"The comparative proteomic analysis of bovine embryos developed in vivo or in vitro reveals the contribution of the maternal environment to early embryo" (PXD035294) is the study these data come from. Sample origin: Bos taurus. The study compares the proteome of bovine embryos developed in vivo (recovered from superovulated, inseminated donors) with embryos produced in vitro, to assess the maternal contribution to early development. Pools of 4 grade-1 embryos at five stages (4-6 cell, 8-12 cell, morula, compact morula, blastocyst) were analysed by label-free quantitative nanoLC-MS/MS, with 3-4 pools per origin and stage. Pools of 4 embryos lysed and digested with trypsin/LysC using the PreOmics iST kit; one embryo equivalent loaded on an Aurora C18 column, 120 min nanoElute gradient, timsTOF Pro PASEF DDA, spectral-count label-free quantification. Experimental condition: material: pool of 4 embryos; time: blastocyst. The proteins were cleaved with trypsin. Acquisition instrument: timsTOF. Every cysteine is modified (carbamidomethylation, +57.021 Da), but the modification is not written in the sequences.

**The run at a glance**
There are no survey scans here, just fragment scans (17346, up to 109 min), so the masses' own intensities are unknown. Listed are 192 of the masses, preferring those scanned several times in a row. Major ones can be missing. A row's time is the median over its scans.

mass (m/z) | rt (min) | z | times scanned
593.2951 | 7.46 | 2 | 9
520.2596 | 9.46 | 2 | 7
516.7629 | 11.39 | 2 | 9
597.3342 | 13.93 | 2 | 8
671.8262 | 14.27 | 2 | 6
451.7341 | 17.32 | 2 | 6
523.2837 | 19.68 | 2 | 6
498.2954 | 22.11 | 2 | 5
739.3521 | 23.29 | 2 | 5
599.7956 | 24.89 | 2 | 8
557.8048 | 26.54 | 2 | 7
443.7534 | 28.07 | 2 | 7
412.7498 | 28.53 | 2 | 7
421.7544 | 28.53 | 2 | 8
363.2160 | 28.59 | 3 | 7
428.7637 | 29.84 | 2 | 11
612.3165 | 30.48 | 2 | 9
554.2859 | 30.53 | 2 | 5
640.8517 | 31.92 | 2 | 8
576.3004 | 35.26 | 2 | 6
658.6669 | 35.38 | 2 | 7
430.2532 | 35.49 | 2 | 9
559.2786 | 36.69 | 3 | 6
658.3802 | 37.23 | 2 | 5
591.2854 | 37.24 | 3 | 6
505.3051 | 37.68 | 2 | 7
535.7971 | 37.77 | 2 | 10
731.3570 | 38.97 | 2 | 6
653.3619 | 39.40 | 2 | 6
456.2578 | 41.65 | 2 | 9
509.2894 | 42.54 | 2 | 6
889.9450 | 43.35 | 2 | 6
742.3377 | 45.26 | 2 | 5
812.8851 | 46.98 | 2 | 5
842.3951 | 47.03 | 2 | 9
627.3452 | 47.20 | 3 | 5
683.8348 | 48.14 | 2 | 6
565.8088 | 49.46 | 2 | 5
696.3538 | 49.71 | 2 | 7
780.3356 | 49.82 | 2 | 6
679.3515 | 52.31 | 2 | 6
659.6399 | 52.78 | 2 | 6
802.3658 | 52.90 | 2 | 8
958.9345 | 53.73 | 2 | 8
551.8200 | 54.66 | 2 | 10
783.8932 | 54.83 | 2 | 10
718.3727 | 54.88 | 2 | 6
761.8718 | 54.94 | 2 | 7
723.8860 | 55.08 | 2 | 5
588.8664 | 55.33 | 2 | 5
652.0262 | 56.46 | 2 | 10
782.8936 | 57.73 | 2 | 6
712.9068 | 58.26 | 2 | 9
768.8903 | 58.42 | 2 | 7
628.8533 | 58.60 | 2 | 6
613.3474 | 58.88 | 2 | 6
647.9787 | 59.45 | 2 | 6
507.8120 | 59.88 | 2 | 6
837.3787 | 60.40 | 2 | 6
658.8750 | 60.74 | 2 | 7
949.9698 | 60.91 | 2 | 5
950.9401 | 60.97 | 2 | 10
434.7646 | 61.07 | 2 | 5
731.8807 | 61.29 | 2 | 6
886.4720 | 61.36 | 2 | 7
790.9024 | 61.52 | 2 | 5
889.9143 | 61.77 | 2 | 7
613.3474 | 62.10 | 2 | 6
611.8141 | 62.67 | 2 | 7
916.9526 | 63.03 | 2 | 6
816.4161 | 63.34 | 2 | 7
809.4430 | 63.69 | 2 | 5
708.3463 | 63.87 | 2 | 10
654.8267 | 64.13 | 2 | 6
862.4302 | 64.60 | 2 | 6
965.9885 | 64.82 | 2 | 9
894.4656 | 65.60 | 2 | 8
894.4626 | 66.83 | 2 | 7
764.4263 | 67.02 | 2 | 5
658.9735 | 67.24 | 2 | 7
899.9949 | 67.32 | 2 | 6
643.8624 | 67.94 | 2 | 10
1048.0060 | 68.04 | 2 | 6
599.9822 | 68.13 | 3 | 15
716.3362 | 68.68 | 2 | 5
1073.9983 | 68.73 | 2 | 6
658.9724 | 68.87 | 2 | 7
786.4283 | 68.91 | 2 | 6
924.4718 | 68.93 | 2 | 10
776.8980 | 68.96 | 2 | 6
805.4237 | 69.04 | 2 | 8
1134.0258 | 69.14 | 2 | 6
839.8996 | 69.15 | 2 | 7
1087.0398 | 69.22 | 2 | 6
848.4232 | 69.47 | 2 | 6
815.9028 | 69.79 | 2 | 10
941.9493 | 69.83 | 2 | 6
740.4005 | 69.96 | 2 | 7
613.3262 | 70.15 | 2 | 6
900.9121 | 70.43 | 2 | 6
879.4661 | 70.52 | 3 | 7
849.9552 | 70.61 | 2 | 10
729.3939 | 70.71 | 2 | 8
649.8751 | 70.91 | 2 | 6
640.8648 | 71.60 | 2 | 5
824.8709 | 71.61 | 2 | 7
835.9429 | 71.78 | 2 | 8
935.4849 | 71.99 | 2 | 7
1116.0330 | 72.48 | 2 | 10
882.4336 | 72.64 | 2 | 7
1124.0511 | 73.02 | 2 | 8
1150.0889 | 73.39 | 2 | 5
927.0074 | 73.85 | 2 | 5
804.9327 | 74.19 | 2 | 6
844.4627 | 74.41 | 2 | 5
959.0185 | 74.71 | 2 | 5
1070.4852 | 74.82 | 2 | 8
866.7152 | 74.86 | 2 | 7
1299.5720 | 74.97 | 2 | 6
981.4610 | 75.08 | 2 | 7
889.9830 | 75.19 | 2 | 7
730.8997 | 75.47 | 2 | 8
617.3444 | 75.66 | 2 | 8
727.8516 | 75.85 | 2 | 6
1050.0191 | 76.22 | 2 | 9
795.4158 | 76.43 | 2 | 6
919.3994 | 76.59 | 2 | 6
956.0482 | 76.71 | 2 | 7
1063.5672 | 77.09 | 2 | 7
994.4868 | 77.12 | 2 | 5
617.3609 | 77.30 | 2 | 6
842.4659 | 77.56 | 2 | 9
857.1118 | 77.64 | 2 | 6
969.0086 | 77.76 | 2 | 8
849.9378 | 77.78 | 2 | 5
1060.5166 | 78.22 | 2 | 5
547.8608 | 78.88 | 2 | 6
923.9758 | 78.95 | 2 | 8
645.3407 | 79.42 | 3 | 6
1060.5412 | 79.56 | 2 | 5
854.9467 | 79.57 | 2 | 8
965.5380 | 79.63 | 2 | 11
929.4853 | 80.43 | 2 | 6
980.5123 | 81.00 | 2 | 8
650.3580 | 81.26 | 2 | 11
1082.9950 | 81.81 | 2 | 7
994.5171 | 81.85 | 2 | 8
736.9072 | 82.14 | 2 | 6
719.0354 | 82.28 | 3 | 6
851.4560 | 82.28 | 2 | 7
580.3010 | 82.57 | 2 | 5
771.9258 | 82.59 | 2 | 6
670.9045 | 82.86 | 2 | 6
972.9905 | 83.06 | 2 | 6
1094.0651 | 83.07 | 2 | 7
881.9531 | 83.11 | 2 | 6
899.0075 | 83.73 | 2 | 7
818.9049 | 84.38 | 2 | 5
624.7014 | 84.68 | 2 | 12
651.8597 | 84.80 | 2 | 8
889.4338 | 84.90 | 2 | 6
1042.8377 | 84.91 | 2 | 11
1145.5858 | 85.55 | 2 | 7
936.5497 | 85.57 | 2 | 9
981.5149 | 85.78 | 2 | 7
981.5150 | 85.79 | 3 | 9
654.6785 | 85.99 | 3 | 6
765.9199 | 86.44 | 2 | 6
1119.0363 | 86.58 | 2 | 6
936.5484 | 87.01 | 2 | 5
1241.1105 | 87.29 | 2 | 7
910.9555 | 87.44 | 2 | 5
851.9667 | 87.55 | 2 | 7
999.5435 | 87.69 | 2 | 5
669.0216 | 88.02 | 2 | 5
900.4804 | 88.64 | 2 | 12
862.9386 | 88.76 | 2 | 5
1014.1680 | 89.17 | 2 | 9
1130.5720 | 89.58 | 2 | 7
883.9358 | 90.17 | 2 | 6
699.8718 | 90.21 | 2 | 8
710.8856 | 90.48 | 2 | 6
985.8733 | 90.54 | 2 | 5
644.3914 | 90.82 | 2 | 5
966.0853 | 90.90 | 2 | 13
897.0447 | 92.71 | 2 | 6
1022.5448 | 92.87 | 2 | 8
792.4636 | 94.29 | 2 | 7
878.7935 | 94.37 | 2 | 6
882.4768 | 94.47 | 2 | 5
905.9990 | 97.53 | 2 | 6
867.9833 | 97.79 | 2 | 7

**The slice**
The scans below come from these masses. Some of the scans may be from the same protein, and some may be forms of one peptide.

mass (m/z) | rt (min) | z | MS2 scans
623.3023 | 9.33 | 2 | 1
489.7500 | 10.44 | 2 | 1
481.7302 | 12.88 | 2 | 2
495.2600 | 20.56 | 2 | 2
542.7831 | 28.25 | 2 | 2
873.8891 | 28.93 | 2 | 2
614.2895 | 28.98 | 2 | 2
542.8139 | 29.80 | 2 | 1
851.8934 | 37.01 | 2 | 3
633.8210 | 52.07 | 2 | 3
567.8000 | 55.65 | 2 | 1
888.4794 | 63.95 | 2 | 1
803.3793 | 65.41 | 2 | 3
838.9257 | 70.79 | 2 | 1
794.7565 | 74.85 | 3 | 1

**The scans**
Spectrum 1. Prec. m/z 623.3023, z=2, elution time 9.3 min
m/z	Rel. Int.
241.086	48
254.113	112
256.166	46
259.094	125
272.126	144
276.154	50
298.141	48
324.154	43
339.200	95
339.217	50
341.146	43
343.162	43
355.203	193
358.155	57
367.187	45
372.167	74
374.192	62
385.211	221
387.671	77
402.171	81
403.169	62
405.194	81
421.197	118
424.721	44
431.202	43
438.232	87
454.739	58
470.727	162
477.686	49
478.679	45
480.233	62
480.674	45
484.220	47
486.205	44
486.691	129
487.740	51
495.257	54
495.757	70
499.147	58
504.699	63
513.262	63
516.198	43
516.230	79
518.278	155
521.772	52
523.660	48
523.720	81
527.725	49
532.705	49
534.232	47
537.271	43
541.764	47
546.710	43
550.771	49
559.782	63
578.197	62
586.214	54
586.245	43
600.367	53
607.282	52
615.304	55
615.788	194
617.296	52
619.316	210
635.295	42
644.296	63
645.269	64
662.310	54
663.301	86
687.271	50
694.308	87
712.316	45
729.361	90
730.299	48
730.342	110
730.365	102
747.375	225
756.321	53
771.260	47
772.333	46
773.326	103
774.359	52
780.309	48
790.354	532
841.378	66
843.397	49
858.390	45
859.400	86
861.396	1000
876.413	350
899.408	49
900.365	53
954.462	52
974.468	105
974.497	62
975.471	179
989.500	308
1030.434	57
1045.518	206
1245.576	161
Peak annotations: 276.154 is y2, 405.194 is y3, 534.232 is y4, 662.310 is y5, 790.354 is y6, 861.396 is y7, 431.202 is y7^2, 974.468 is y8, 487.740 is y8^2, 1045.518 is y9, 272.126 is b3, 385.211 is b4, 516.230 is y4-18, 644.296 is y5-18, 645.269 is y5-17, 772.333 is y6-18, 773.326 is y6-17, 843.397 is y7-18, 254.113 is b3-18, 438.232 is b5-18, 256.166 is internal AAL
Putative peptide: EAALAQQEEEK - high

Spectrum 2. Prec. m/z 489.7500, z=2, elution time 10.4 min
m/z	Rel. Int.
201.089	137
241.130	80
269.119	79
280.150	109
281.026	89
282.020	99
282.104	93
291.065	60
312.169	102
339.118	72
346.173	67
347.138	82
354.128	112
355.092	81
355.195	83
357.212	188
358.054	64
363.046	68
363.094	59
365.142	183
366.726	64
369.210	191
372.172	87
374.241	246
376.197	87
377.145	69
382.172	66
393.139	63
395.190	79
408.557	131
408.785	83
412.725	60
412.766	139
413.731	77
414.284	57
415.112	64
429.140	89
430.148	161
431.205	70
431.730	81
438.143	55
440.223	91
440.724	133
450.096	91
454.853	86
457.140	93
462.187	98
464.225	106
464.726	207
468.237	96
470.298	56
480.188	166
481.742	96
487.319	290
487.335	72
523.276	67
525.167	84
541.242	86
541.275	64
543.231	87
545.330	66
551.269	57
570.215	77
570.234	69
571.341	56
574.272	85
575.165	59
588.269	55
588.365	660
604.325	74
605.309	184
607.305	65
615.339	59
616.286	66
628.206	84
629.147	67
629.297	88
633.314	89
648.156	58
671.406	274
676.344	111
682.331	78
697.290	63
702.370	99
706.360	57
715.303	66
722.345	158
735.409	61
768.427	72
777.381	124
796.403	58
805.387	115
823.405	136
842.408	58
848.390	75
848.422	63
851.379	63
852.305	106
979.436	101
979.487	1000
Peak annotations: 374.241 is y3, 487.319 is y4, 588.365 is y5, 735.409 is y6, 357.212 is y3-17, 470.298 is y4-17, 571.341 is y5-17, 671.406 is y6-64, 715.303 is b6-18
Putative peptide: ENM[Oxidation]TLQVK - fairly high

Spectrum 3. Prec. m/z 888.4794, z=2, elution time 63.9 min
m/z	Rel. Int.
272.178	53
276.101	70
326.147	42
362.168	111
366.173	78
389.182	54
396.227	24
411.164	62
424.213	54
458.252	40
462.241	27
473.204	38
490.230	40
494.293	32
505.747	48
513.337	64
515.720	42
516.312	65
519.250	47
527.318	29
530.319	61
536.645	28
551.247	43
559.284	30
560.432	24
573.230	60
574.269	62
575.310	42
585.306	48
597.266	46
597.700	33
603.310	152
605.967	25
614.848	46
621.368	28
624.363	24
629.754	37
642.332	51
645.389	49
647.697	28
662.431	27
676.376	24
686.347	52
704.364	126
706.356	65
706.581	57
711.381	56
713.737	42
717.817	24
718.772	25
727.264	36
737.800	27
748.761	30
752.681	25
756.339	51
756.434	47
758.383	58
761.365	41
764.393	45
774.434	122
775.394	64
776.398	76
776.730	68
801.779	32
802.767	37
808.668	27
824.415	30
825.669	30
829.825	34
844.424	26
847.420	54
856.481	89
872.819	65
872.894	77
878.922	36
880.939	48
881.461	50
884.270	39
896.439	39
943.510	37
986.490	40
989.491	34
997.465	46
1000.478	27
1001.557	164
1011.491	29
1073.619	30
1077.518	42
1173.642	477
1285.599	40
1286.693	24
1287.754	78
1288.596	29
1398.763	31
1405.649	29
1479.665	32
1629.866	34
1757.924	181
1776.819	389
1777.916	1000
Peak annotations: 645.389 is y6, 774.434 is y7, 1001.557 is y9, 1173.642 is y11, 362.168 is b3, 490.230 is b4, 603.310 is b5, 704.364 is b6, 775.394 is b7, 1629.866 is b15, 513.337 is y5-18, 756.434 is y7-18, 473.204 is b4-17, 585.306 is b5-18, 686.347 is b6-18, 758.383 is b7-17, 856.481 is precursor-64^2, 389.182 is internal M[Oxidation]QI
Putative peptide: LTM[Oxidation]QITALNENLGTIK - high

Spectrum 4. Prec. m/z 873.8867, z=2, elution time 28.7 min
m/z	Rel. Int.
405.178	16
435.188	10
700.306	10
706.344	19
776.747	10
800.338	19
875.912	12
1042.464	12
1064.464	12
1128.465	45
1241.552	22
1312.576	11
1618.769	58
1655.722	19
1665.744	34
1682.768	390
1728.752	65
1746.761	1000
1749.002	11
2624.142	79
Peak annotations: 1128.465 is y9, 1241.552 is y10, 1312.576 is y11, 700.306 is y12^2, 435.188 is b4, 706.344 is b7, 1746.761 is precursor
Putative peptide: M[Oxidation]SLSALSEM[Dioxidation]ARDEMK - very low / M[Oxidation]SLSALSEMARDEM[Dioxidation]K - very low
Positional isomers that this scan does not fully resolve.

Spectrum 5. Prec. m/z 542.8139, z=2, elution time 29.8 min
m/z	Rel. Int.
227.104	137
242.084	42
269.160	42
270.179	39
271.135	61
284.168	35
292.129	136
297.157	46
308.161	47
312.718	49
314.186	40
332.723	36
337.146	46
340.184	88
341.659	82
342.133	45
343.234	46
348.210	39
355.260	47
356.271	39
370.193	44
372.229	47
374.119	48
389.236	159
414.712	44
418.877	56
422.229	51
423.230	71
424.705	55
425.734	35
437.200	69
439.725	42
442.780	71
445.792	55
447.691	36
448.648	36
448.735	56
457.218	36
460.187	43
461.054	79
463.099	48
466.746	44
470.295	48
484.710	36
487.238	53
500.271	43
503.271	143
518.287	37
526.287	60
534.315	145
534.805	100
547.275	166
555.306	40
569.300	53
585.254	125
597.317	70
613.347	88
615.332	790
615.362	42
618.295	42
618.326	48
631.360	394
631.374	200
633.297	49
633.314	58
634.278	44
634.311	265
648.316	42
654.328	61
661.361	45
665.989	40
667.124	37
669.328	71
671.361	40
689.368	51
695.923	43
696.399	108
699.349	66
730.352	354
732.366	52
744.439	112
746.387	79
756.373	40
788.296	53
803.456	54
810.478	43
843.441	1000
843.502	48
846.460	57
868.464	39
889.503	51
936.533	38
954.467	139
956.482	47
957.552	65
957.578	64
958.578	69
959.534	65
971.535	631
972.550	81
Peak annotations: 389.236 is y3, 518.287 is y4, 615.332 is y5, 730.352 is y6, 843.441 is y7, 422.229 is y7^2, 971.535 is y8, 470.295 is b4, 696.399 is b6, 500.271 is y4-18, 597.317 is y5-18, 340.184 is b6-17^2
Putative peptide: IKIDPELEK - high

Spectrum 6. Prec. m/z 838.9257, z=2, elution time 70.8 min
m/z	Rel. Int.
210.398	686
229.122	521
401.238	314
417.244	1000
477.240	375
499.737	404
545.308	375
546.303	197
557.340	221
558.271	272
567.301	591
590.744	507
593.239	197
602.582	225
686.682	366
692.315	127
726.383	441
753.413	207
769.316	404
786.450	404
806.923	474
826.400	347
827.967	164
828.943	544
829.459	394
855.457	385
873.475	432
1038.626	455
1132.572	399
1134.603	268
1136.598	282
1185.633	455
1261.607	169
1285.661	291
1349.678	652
Peak annotations: 417.244 is y3, 545.308 is y4, 786.450 is y6, 873.475 is y7, 567.301 is y9^2, 1349.678 is y11, 229.122 is b2, 1132.572 is b10, 855.457 is y7-18
Putative peptide: EVVTDLM[Oxidation]SQIQELR - high

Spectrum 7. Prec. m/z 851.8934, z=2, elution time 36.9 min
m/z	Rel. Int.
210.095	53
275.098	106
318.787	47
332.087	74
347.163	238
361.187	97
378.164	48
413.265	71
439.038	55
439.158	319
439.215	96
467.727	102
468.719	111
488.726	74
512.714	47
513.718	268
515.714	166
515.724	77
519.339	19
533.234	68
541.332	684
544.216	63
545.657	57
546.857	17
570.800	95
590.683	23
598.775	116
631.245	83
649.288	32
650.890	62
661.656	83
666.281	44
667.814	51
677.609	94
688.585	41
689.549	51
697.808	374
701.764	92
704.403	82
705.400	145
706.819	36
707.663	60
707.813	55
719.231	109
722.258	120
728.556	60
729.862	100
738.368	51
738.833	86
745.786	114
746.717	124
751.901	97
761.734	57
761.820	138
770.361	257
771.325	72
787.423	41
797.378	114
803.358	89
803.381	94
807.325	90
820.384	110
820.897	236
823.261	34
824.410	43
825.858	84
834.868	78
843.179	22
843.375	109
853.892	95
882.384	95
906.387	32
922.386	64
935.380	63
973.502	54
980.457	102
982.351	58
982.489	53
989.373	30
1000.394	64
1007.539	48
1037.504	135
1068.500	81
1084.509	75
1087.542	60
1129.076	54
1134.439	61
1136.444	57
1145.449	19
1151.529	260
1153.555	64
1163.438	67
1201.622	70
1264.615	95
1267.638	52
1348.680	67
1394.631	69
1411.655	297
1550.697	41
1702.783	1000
Peak annotations: 541.332 is y5, 704.403 is y6, 980.457 is y8, 1037.504 is y9, 1151.529 is y10, 1264.615 is y11, 1411.655 is y12, 770.361 is y13^2, 439.158 is b3, 666.281 is b5, 1087.542 is y10-64, 1394.631 is y12-17, 697.808 is y12-17^2, 275.098 is b2-17, 982.351 is b8-17, 1145.449 is b9-17, 843.375 is precursor-17^2, 1702.783 is precursor
Putative peptide: YQM[Oxidation]INGEM[Oxidation]YPPTVK - high

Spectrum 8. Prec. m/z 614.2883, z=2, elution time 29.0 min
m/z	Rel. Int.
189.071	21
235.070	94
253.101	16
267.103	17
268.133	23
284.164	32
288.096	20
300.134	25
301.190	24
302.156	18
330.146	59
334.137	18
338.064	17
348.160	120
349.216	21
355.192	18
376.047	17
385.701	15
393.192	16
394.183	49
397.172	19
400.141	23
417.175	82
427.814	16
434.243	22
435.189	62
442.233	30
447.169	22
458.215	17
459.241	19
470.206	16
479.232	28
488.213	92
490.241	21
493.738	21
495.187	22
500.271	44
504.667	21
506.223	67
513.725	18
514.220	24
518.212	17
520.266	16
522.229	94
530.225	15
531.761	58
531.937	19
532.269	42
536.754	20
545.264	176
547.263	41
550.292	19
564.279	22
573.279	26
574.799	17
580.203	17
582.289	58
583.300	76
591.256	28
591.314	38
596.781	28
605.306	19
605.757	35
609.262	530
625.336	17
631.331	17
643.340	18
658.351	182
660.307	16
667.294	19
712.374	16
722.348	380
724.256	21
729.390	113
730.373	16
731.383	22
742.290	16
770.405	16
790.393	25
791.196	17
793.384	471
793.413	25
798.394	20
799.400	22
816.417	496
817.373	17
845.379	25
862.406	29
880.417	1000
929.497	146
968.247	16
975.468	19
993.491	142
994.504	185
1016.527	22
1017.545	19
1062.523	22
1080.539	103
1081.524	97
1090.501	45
Peak annotations: 393.192 is y3, 522.229 is y4, 609.262 is y5, 722.348 is y6, 793.384 is y7, 880.417 is y8, 993.491 is y9, 1080.539 is y10, 348.160 is b3, 435.189 is b4, 506.223 is b5, 545.264 is y5-64, 591.256 is y5-18, 658.351 is y6-64, 729.390 is y7-64, 816.417 is y8-64, 862.406 is y8-18, 929.497 is y9-64, 1062.523 is y10-18, 531.761 is y10-18^2, 330.146 is b3-18, 417.175 is b4-18, 488.213 is b5-18, 817.373 is b8-18, 582.289 is precursor-64^2
Putative peptide: M[Oxidation]SLSALSEM[Oxidation]AR - high

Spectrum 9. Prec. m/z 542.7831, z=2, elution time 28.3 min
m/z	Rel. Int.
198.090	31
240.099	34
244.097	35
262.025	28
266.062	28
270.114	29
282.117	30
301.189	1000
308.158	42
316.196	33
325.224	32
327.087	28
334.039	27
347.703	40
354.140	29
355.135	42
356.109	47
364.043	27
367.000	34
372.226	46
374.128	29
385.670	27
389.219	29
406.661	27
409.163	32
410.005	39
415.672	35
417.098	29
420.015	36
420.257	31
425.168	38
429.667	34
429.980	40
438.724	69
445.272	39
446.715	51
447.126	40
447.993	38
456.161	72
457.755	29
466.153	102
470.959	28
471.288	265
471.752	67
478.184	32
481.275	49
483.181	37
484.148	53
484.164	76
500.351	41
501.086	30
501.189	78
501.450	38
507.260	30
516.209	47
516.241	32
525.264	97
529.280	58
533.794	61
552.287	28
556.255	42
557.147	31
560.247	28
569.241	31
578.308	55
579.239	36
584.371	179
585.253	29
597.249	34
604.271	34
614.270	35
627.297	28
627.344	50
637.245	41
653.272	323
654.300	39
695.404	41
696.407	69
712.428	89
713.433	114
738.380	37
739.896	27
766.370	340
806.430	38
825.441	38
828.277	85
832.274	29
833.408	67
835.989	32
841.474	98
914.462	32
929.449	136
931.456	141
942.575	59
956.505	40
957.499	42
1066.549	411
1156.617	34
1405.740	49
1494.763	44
Peak annotations: 301.189 is y3, 471.288 is y5, 584.371 is y6, 712.428 is y7, 841.474 is y8, 956.505 is y9, 244.097 is b2, 501.189 is b4, 614.270 is b5, 695.404 is y7-17, 356.109 is b3-17, 483.181 is b4-18, 484.164 is b4-17, 597.249 is b5-17, 653.272 is b6-18, 766.370 is b7-18, 957.499 is y9 isotope
Putative peptide: QDEQIGLPGK - high

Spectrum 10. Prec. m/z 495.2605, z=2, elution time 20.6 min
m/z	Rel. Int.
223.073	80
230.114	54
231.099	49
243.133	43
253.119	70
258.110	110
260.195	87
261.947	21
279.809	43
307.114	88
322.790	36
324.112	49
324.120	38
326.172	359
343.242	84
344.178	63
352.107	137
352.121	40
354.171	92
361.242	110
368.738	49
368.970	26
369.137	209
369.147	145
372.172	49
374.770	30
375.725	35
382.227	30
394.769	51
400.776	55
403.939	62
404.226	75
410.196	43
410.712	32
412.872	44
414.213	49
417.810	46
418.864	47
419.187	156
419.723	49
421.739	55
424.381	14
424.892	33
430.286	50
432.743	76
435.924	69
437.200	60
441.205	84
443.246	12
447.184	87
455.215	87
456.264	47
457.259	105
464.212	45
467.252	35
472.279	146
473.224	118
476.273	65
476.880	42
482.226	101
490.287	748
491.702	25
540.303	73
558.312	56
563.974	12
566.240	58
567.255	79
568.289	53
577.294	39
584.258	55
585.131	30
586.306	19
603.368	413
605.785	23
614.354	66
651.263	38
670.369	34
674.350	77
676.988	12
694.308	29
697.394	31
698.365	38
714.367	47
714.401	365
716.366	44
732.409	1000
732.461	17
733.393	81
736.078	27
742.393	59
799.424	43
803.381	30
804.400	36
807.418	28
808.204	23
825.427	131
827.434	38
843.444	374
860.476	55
Peak annotations: 260.195 is y2, 361.242 is y3, 490.287 is y4, 603.368 is y5, 732.409 is y6, 860.476 is y7, 258.110 is b2, 472.279 is y4-18, 714.401 is y6-18, 843.444 is y7-17, 421.739 is y7-18^2, 369.137 is b3-18, 482.226 is b4-18, 230.114 is a2, 243.133 is internal EL, 326.172 is internal LET-18, 344.178 is internal LET, 372.172 is internal ELE, 473.224 is internal ELET
Putative peptide: EQELETLK - high

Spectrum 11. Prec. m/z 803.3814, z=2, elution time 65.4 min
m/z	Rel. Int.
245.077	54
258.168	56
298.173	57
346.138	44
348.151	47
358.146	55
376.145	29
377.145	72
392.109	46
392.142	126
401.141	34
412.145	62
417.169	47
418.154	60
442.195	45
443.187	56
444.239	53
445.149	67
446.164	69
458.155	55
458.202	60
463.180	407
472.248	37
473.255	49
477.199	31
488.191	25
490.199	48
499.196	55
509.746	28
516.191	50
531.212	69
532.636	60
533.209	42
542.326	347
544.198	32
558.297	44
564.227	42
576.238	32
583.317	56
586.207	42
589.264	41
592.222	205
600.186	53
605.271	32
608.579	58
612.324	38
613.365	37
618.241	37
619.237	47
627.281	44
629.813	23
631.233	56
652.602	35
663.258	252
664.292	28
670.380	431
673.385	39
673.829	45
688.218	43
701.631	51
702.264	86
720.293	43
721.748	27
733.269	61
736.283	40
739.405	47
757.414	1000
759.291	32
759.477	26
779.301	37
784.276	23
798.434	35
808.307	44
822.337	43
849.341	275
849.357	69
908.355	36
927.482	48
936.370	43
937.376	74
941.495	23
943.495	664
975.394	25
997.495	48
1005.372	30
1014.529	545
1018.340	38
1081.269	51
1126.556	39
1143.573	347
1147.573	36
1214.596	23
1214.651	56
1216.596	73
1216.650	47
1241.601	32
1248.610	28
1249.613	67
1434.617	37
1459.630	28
Peak annotations: 542.326 is y5, 613.365 is y6, 670.380 is y7, 757.414 is y8, 943.495 is y9, 472.248 is y9^2, 1014.529 is y10, 1143.573 is y11, 1214.596 is y12, 245.077 is b2, 392.142 is b3, 463.180 is b4, 592.222 is b5, 663.258 is b6, 849.341 is b7, 936.370 is b8, 1459.630 is b14, 739.405 is y8-18, 997.495 is y10-17, 1126.556 is y11-17, 564.227 is a5, 348.151 is internal EFA, 458.202 is internal AEAW
Putative peptide: DEFAEAWSGAPQGLK - high

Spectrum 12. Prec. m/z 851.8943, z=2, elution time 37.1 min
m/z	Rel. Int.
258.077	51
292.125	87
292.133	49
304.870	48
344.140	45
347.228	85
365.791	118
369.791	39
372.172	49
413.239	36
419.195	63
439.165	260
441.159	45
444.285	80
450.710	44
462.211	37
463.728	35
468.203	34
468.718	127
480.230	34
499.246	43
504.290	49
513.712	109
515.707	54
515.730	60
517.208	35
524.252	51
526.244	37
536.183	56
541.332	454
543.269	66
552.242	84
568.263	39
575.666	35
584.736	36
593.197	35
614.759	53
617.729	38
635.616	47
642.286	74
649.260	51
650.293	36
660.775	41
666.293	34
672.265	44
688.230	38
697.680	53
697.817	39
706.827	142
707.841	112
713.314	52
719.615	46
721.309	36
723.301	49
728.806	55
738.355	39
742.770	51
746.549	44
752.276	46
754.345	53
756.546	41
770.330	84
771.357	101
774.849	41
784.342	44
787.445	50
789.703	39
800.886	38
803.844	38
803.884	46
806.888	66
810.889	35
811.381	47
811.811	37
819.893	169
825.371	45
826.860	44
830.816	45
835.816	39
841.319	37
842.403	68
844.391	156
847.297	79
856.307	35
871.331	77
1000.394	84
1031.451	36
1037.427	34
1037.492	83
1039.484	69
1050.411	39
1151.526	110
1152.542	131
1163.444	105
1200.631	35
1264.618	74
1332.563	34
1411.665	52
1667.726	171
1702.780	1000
Same precursor as scan 7 and at about the same time. Shared peaks include that scan's b3, b5, y5, y9, y10, y11 and y12.
Peak annotations: 347.228 is y3, 444.285 is y4, 541.332 is y5, 1037.492 is y9, 1151.526 is y10, 1264.618 is y11, 1411.665 is y12, 292.133 is b2, 439.165 is b3, 552.242 is b4, 666.293 is b5, 723.301 is b6, 697.817 is y12-17^2, 649.260 is b5-17, 524.252 is a4, 819.893 is precursor-64^2, 1702.780 is precursor
Putative peptide: YQM[Oxidation]INGEM[Oxidation]YPPTVK - high

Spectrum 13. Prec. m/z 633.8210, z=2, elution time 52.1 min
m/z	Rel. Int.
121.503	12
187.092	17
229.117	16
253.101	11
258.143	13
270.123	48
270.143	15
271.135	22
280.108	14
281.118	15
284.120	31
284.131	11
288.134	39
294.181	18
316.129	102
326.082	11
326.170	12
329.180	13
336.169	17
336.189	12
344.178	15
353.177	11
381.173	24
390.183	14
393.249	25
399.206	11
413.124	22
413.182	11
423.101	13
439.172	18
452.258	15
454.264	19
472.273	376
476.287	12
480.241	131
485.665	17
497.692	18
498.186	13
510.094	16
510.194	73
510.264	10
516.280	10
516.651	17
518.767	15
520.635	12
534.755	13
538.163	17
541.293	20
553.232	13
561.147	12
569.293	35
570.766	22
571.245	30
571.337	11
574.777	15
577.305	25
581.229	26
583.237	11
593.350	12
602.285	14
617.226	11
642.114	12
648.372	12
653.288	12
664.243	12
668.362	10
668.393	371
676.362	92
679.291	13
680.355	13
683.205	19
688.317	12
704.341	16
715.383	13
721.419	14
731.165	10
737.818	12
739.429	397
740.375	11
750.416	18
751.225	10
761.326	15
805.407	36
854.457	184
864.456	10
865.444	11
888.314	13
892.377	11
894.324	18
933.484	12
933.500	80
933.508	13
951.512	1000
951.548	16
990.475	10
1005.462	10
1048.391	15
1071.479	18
Peak annotations: 472.273 is y4, 571.337 is y5, 668.393 is y6, 739.429 is y7, 854.457 is y8, 951.512 is y9, 569.293 is y10^2, 316.129 is b2, 413.182 is b3, 258.143 is y2-18, 454.264 is y4-18, 721.419 is y7-18, 933.508 is y9-18, 510.194 is b4-18, 581.229 is b5-18, 288.134 is a2, 229.117 is internal VE, 284.120 is internal PDA, 294.181 is internal PVP, 326.170 is internal PVE, 381.173 is internal PDAP, 393.249 is internal PVPV, 480.241 is internal PDAPV
Putative peptide: EWPDAPVPVEK - high

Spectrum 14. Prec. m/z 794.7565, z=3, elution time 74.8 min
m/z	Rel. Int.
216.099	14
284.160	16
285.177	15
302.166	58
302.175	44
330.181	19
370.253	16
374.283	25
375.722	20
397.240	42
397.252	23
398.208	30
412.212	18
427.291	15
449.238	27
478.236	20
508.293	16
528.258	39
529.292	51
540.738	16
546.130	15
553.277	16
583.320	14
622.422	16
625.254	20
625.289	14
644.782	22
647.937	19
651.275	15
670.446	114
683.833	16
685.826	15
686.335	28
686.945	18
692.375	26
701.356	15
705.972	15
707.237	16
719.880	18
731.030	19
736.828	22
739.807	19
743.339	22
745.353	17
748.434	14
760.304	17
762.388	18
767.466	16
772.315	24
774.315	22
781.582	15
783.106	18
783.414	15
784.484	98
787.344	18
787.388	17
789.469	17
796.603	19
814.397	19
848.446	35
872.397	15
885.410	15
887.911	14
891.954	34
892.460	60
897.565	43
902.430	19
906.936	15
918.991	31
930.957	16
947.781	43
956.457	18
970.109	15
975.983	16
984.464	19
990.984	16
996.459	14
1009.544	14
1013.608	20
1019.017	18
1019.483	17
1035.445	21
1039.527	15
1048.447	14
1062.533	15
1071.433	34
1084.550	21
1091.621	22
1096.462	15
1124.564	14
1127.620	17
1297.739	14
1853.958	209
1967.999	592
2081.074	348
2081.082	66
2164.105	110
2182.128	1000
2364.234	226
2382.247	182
Peak annotations: 670.446 is y6, 784.484 is y7, 897.565 is y8, 1127.620 is y10, 1297.739 is y12, 848.446 is y16^2, 891.954 is y17^2, 1853.958 is y18, 1967.999 is y19, 2081.082 is y20, 2182.128 is y21, 302.175 is b3, 529.292 is b5, 685.826 is b14^2, 743.339 is b15^2, 767.466 is y7-17, 975.983 is y19-17^2, 2164.105 is y21-18, 284.160 is b3-18, 397.240 is b4-18, 2382.247 is precursor, 427.291 is internal TVLL, 892.460 is y17^2 isotope
Putative peptide: TVTINASSSHSGLDDINPTVLLK - high

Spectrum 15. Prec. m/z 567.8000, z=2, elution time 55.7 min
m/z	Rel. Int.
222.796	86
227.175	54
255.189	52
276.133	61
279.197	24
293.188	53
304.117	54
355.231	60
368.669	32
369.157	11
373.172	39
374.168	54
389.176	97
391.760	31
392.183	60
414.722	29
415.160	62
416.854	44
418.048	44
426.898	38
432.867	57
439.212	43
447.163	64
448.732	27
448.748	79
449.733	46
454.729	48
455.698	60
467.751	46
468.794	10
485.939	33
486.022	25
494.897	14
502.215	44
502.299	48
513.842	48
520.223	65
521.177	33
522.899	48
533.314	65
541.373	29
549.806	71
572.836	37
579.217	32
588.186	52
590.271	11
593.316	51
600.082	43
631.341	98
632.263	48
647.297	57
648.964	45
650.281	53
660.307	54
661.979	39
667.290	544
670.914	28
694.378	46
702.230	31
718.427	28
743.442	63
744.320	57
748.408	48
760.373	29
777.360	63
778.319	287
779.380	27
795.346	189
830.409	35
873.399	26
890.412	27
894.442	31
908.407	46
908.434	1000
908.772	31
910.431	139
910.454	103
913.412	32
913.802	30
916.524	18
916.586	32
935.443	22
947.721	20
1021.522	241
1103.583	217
Peak annotations: 520.223 is y4, 667.290 is y5, 795.346 is y6, 908.434 is y7, 1021.522 is y8, 227.175 is b2, 373.172 is y3-18, 502.215 is y4-18, 778.319 is y6-17, 389.176 is y6-18^2, 890.412 is y7-18, 276.133 is internal QF, 355.231 is internal LLQ, 502.299 is internal LLQF
Putative peptide: LLLQFEEDK - high

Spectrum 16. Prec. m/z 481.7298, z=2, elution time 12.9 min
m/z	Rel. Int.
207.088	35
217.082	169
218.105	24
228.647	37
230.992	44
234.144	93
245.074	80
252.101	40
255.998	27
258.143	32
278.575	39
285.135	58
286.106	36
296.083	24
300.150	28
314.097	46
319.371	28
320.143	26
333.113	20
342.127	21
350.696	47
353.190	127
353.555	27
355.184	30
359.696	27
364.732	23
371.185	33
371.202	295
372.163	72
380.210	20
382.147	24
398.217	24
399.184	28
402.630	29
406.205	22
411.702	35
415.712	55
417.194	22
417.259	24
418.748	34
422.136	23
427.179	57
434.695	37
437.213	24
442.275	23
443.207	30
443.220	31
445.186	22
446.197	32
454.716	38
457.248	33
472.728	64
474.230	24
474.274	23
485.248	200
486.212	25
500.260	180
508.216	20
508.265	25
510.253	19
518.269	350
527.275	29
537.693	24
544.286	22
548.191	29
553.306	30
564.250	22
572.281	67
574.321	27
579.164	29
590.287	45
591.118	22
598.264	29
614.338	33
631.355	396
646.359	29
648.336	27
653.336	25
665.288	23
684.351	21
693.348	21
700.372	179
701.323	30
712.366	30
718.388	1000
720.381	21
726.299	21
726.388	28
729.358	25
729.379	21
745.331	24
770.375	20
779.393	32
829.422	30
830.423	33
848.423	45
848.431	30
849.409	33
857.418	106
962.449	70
Peak annotations: 234.144 is y2, 371.202 is y3, 518.269 is y4, 631.355 is y5, 718.388 is y6, 359.696 is y6^2, 245.074 is b2, 445.186 is b4, 353.190 is y3-18, 500.260 is y4-18, 614.338 is y5-17, 700.372 is y6-18, 350.696 is y6-18^2, 829.422 is y7-18, 415.712 is y7-17^2, 314.097 is b3-18, 427.179 is b4-18, 217.082 is a2, 417.194 is a4, 472.728 is precursor-18^2, 962.449 is precursor, 285.135 is internal FH, 372.163 is internal FHS, 398.217 is internal LFH, 485.248 is internal SLFH
Putative peptide: DESLFHSK - high

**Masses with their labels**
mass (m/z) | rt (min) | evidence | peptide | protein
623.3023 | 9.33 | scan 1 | EAALAQQEEEK | SART3
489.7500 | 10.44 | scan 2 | ENM[Oxidation]TLQVK | TOP2A
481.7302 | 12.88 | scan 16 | DESLFHSK | EPCAM
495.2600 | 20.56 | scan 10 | EQELETLK | TOP2A
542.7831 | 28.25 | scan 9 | QDEQIGLPGK | TOP2A
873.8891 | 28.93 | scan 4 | M[Oxidation]SLSALSEM[Dioxidation]ARDEMK (only a guess) | NLRP5, if the peptide is right
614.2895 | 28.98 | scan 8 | M[Oxidation]SLSALSEM[Oxidation]AR | NLRP5
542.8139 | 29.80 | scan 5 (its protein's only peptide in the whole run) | IKIDPELEK | COX16 (rests on one peptide)
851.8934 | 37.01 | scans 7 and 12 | YQM[Oxidation]INGEM[Oxidation]YPPTVK | PTGS2
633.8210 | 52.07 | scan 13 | EWPDAPVPVEK | NLRP5
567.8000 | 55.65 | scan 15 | LLLQFEEDK | KIF15
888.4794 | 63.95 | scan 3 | LTM[Oxidation]QITALNENLGTIK | EEA1
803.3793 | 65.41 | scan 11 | DEFAEAWSGAPQGLK | NLRP5
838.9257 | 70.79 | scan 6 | EVVTDLM[Oxidation]SQIQELR | KIF15
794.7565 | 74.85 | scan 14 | TVTINASSSHSGLDDINPTVLLK | PTGS2

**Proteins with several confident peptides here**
- Scans 2, 9 and 10: 3 peptides of DNA topoisomerase 2 (TOP2A, F1MDU7). These scans cover residues 379-386, 1152-1159 and 1187-1196 of its 1532 residues.
- Scans 6 and 15: 2 peptides of Kinesin-like protein KIF15 (KIF15, A0AAA9T2V7). These scans cover residues 958-966 and 1024-1037 of its 1430 residues.
- Scans 7, 12 and 14: 2 peptides of Prostaglandin G/H synthase 2 (PTGS2, O62698). These scans cover residues 240-253 and 576-598 of its 604 residues.
- Scans 8, 11 and 13: 3 peptides of NACHT, LRR and PYD domains-containing protein 5 (NLRP5, Q647I9). These scans cover residues 82-92, 239-249 and 647-661 of its 1098 residues. Scan 4 may belong here too.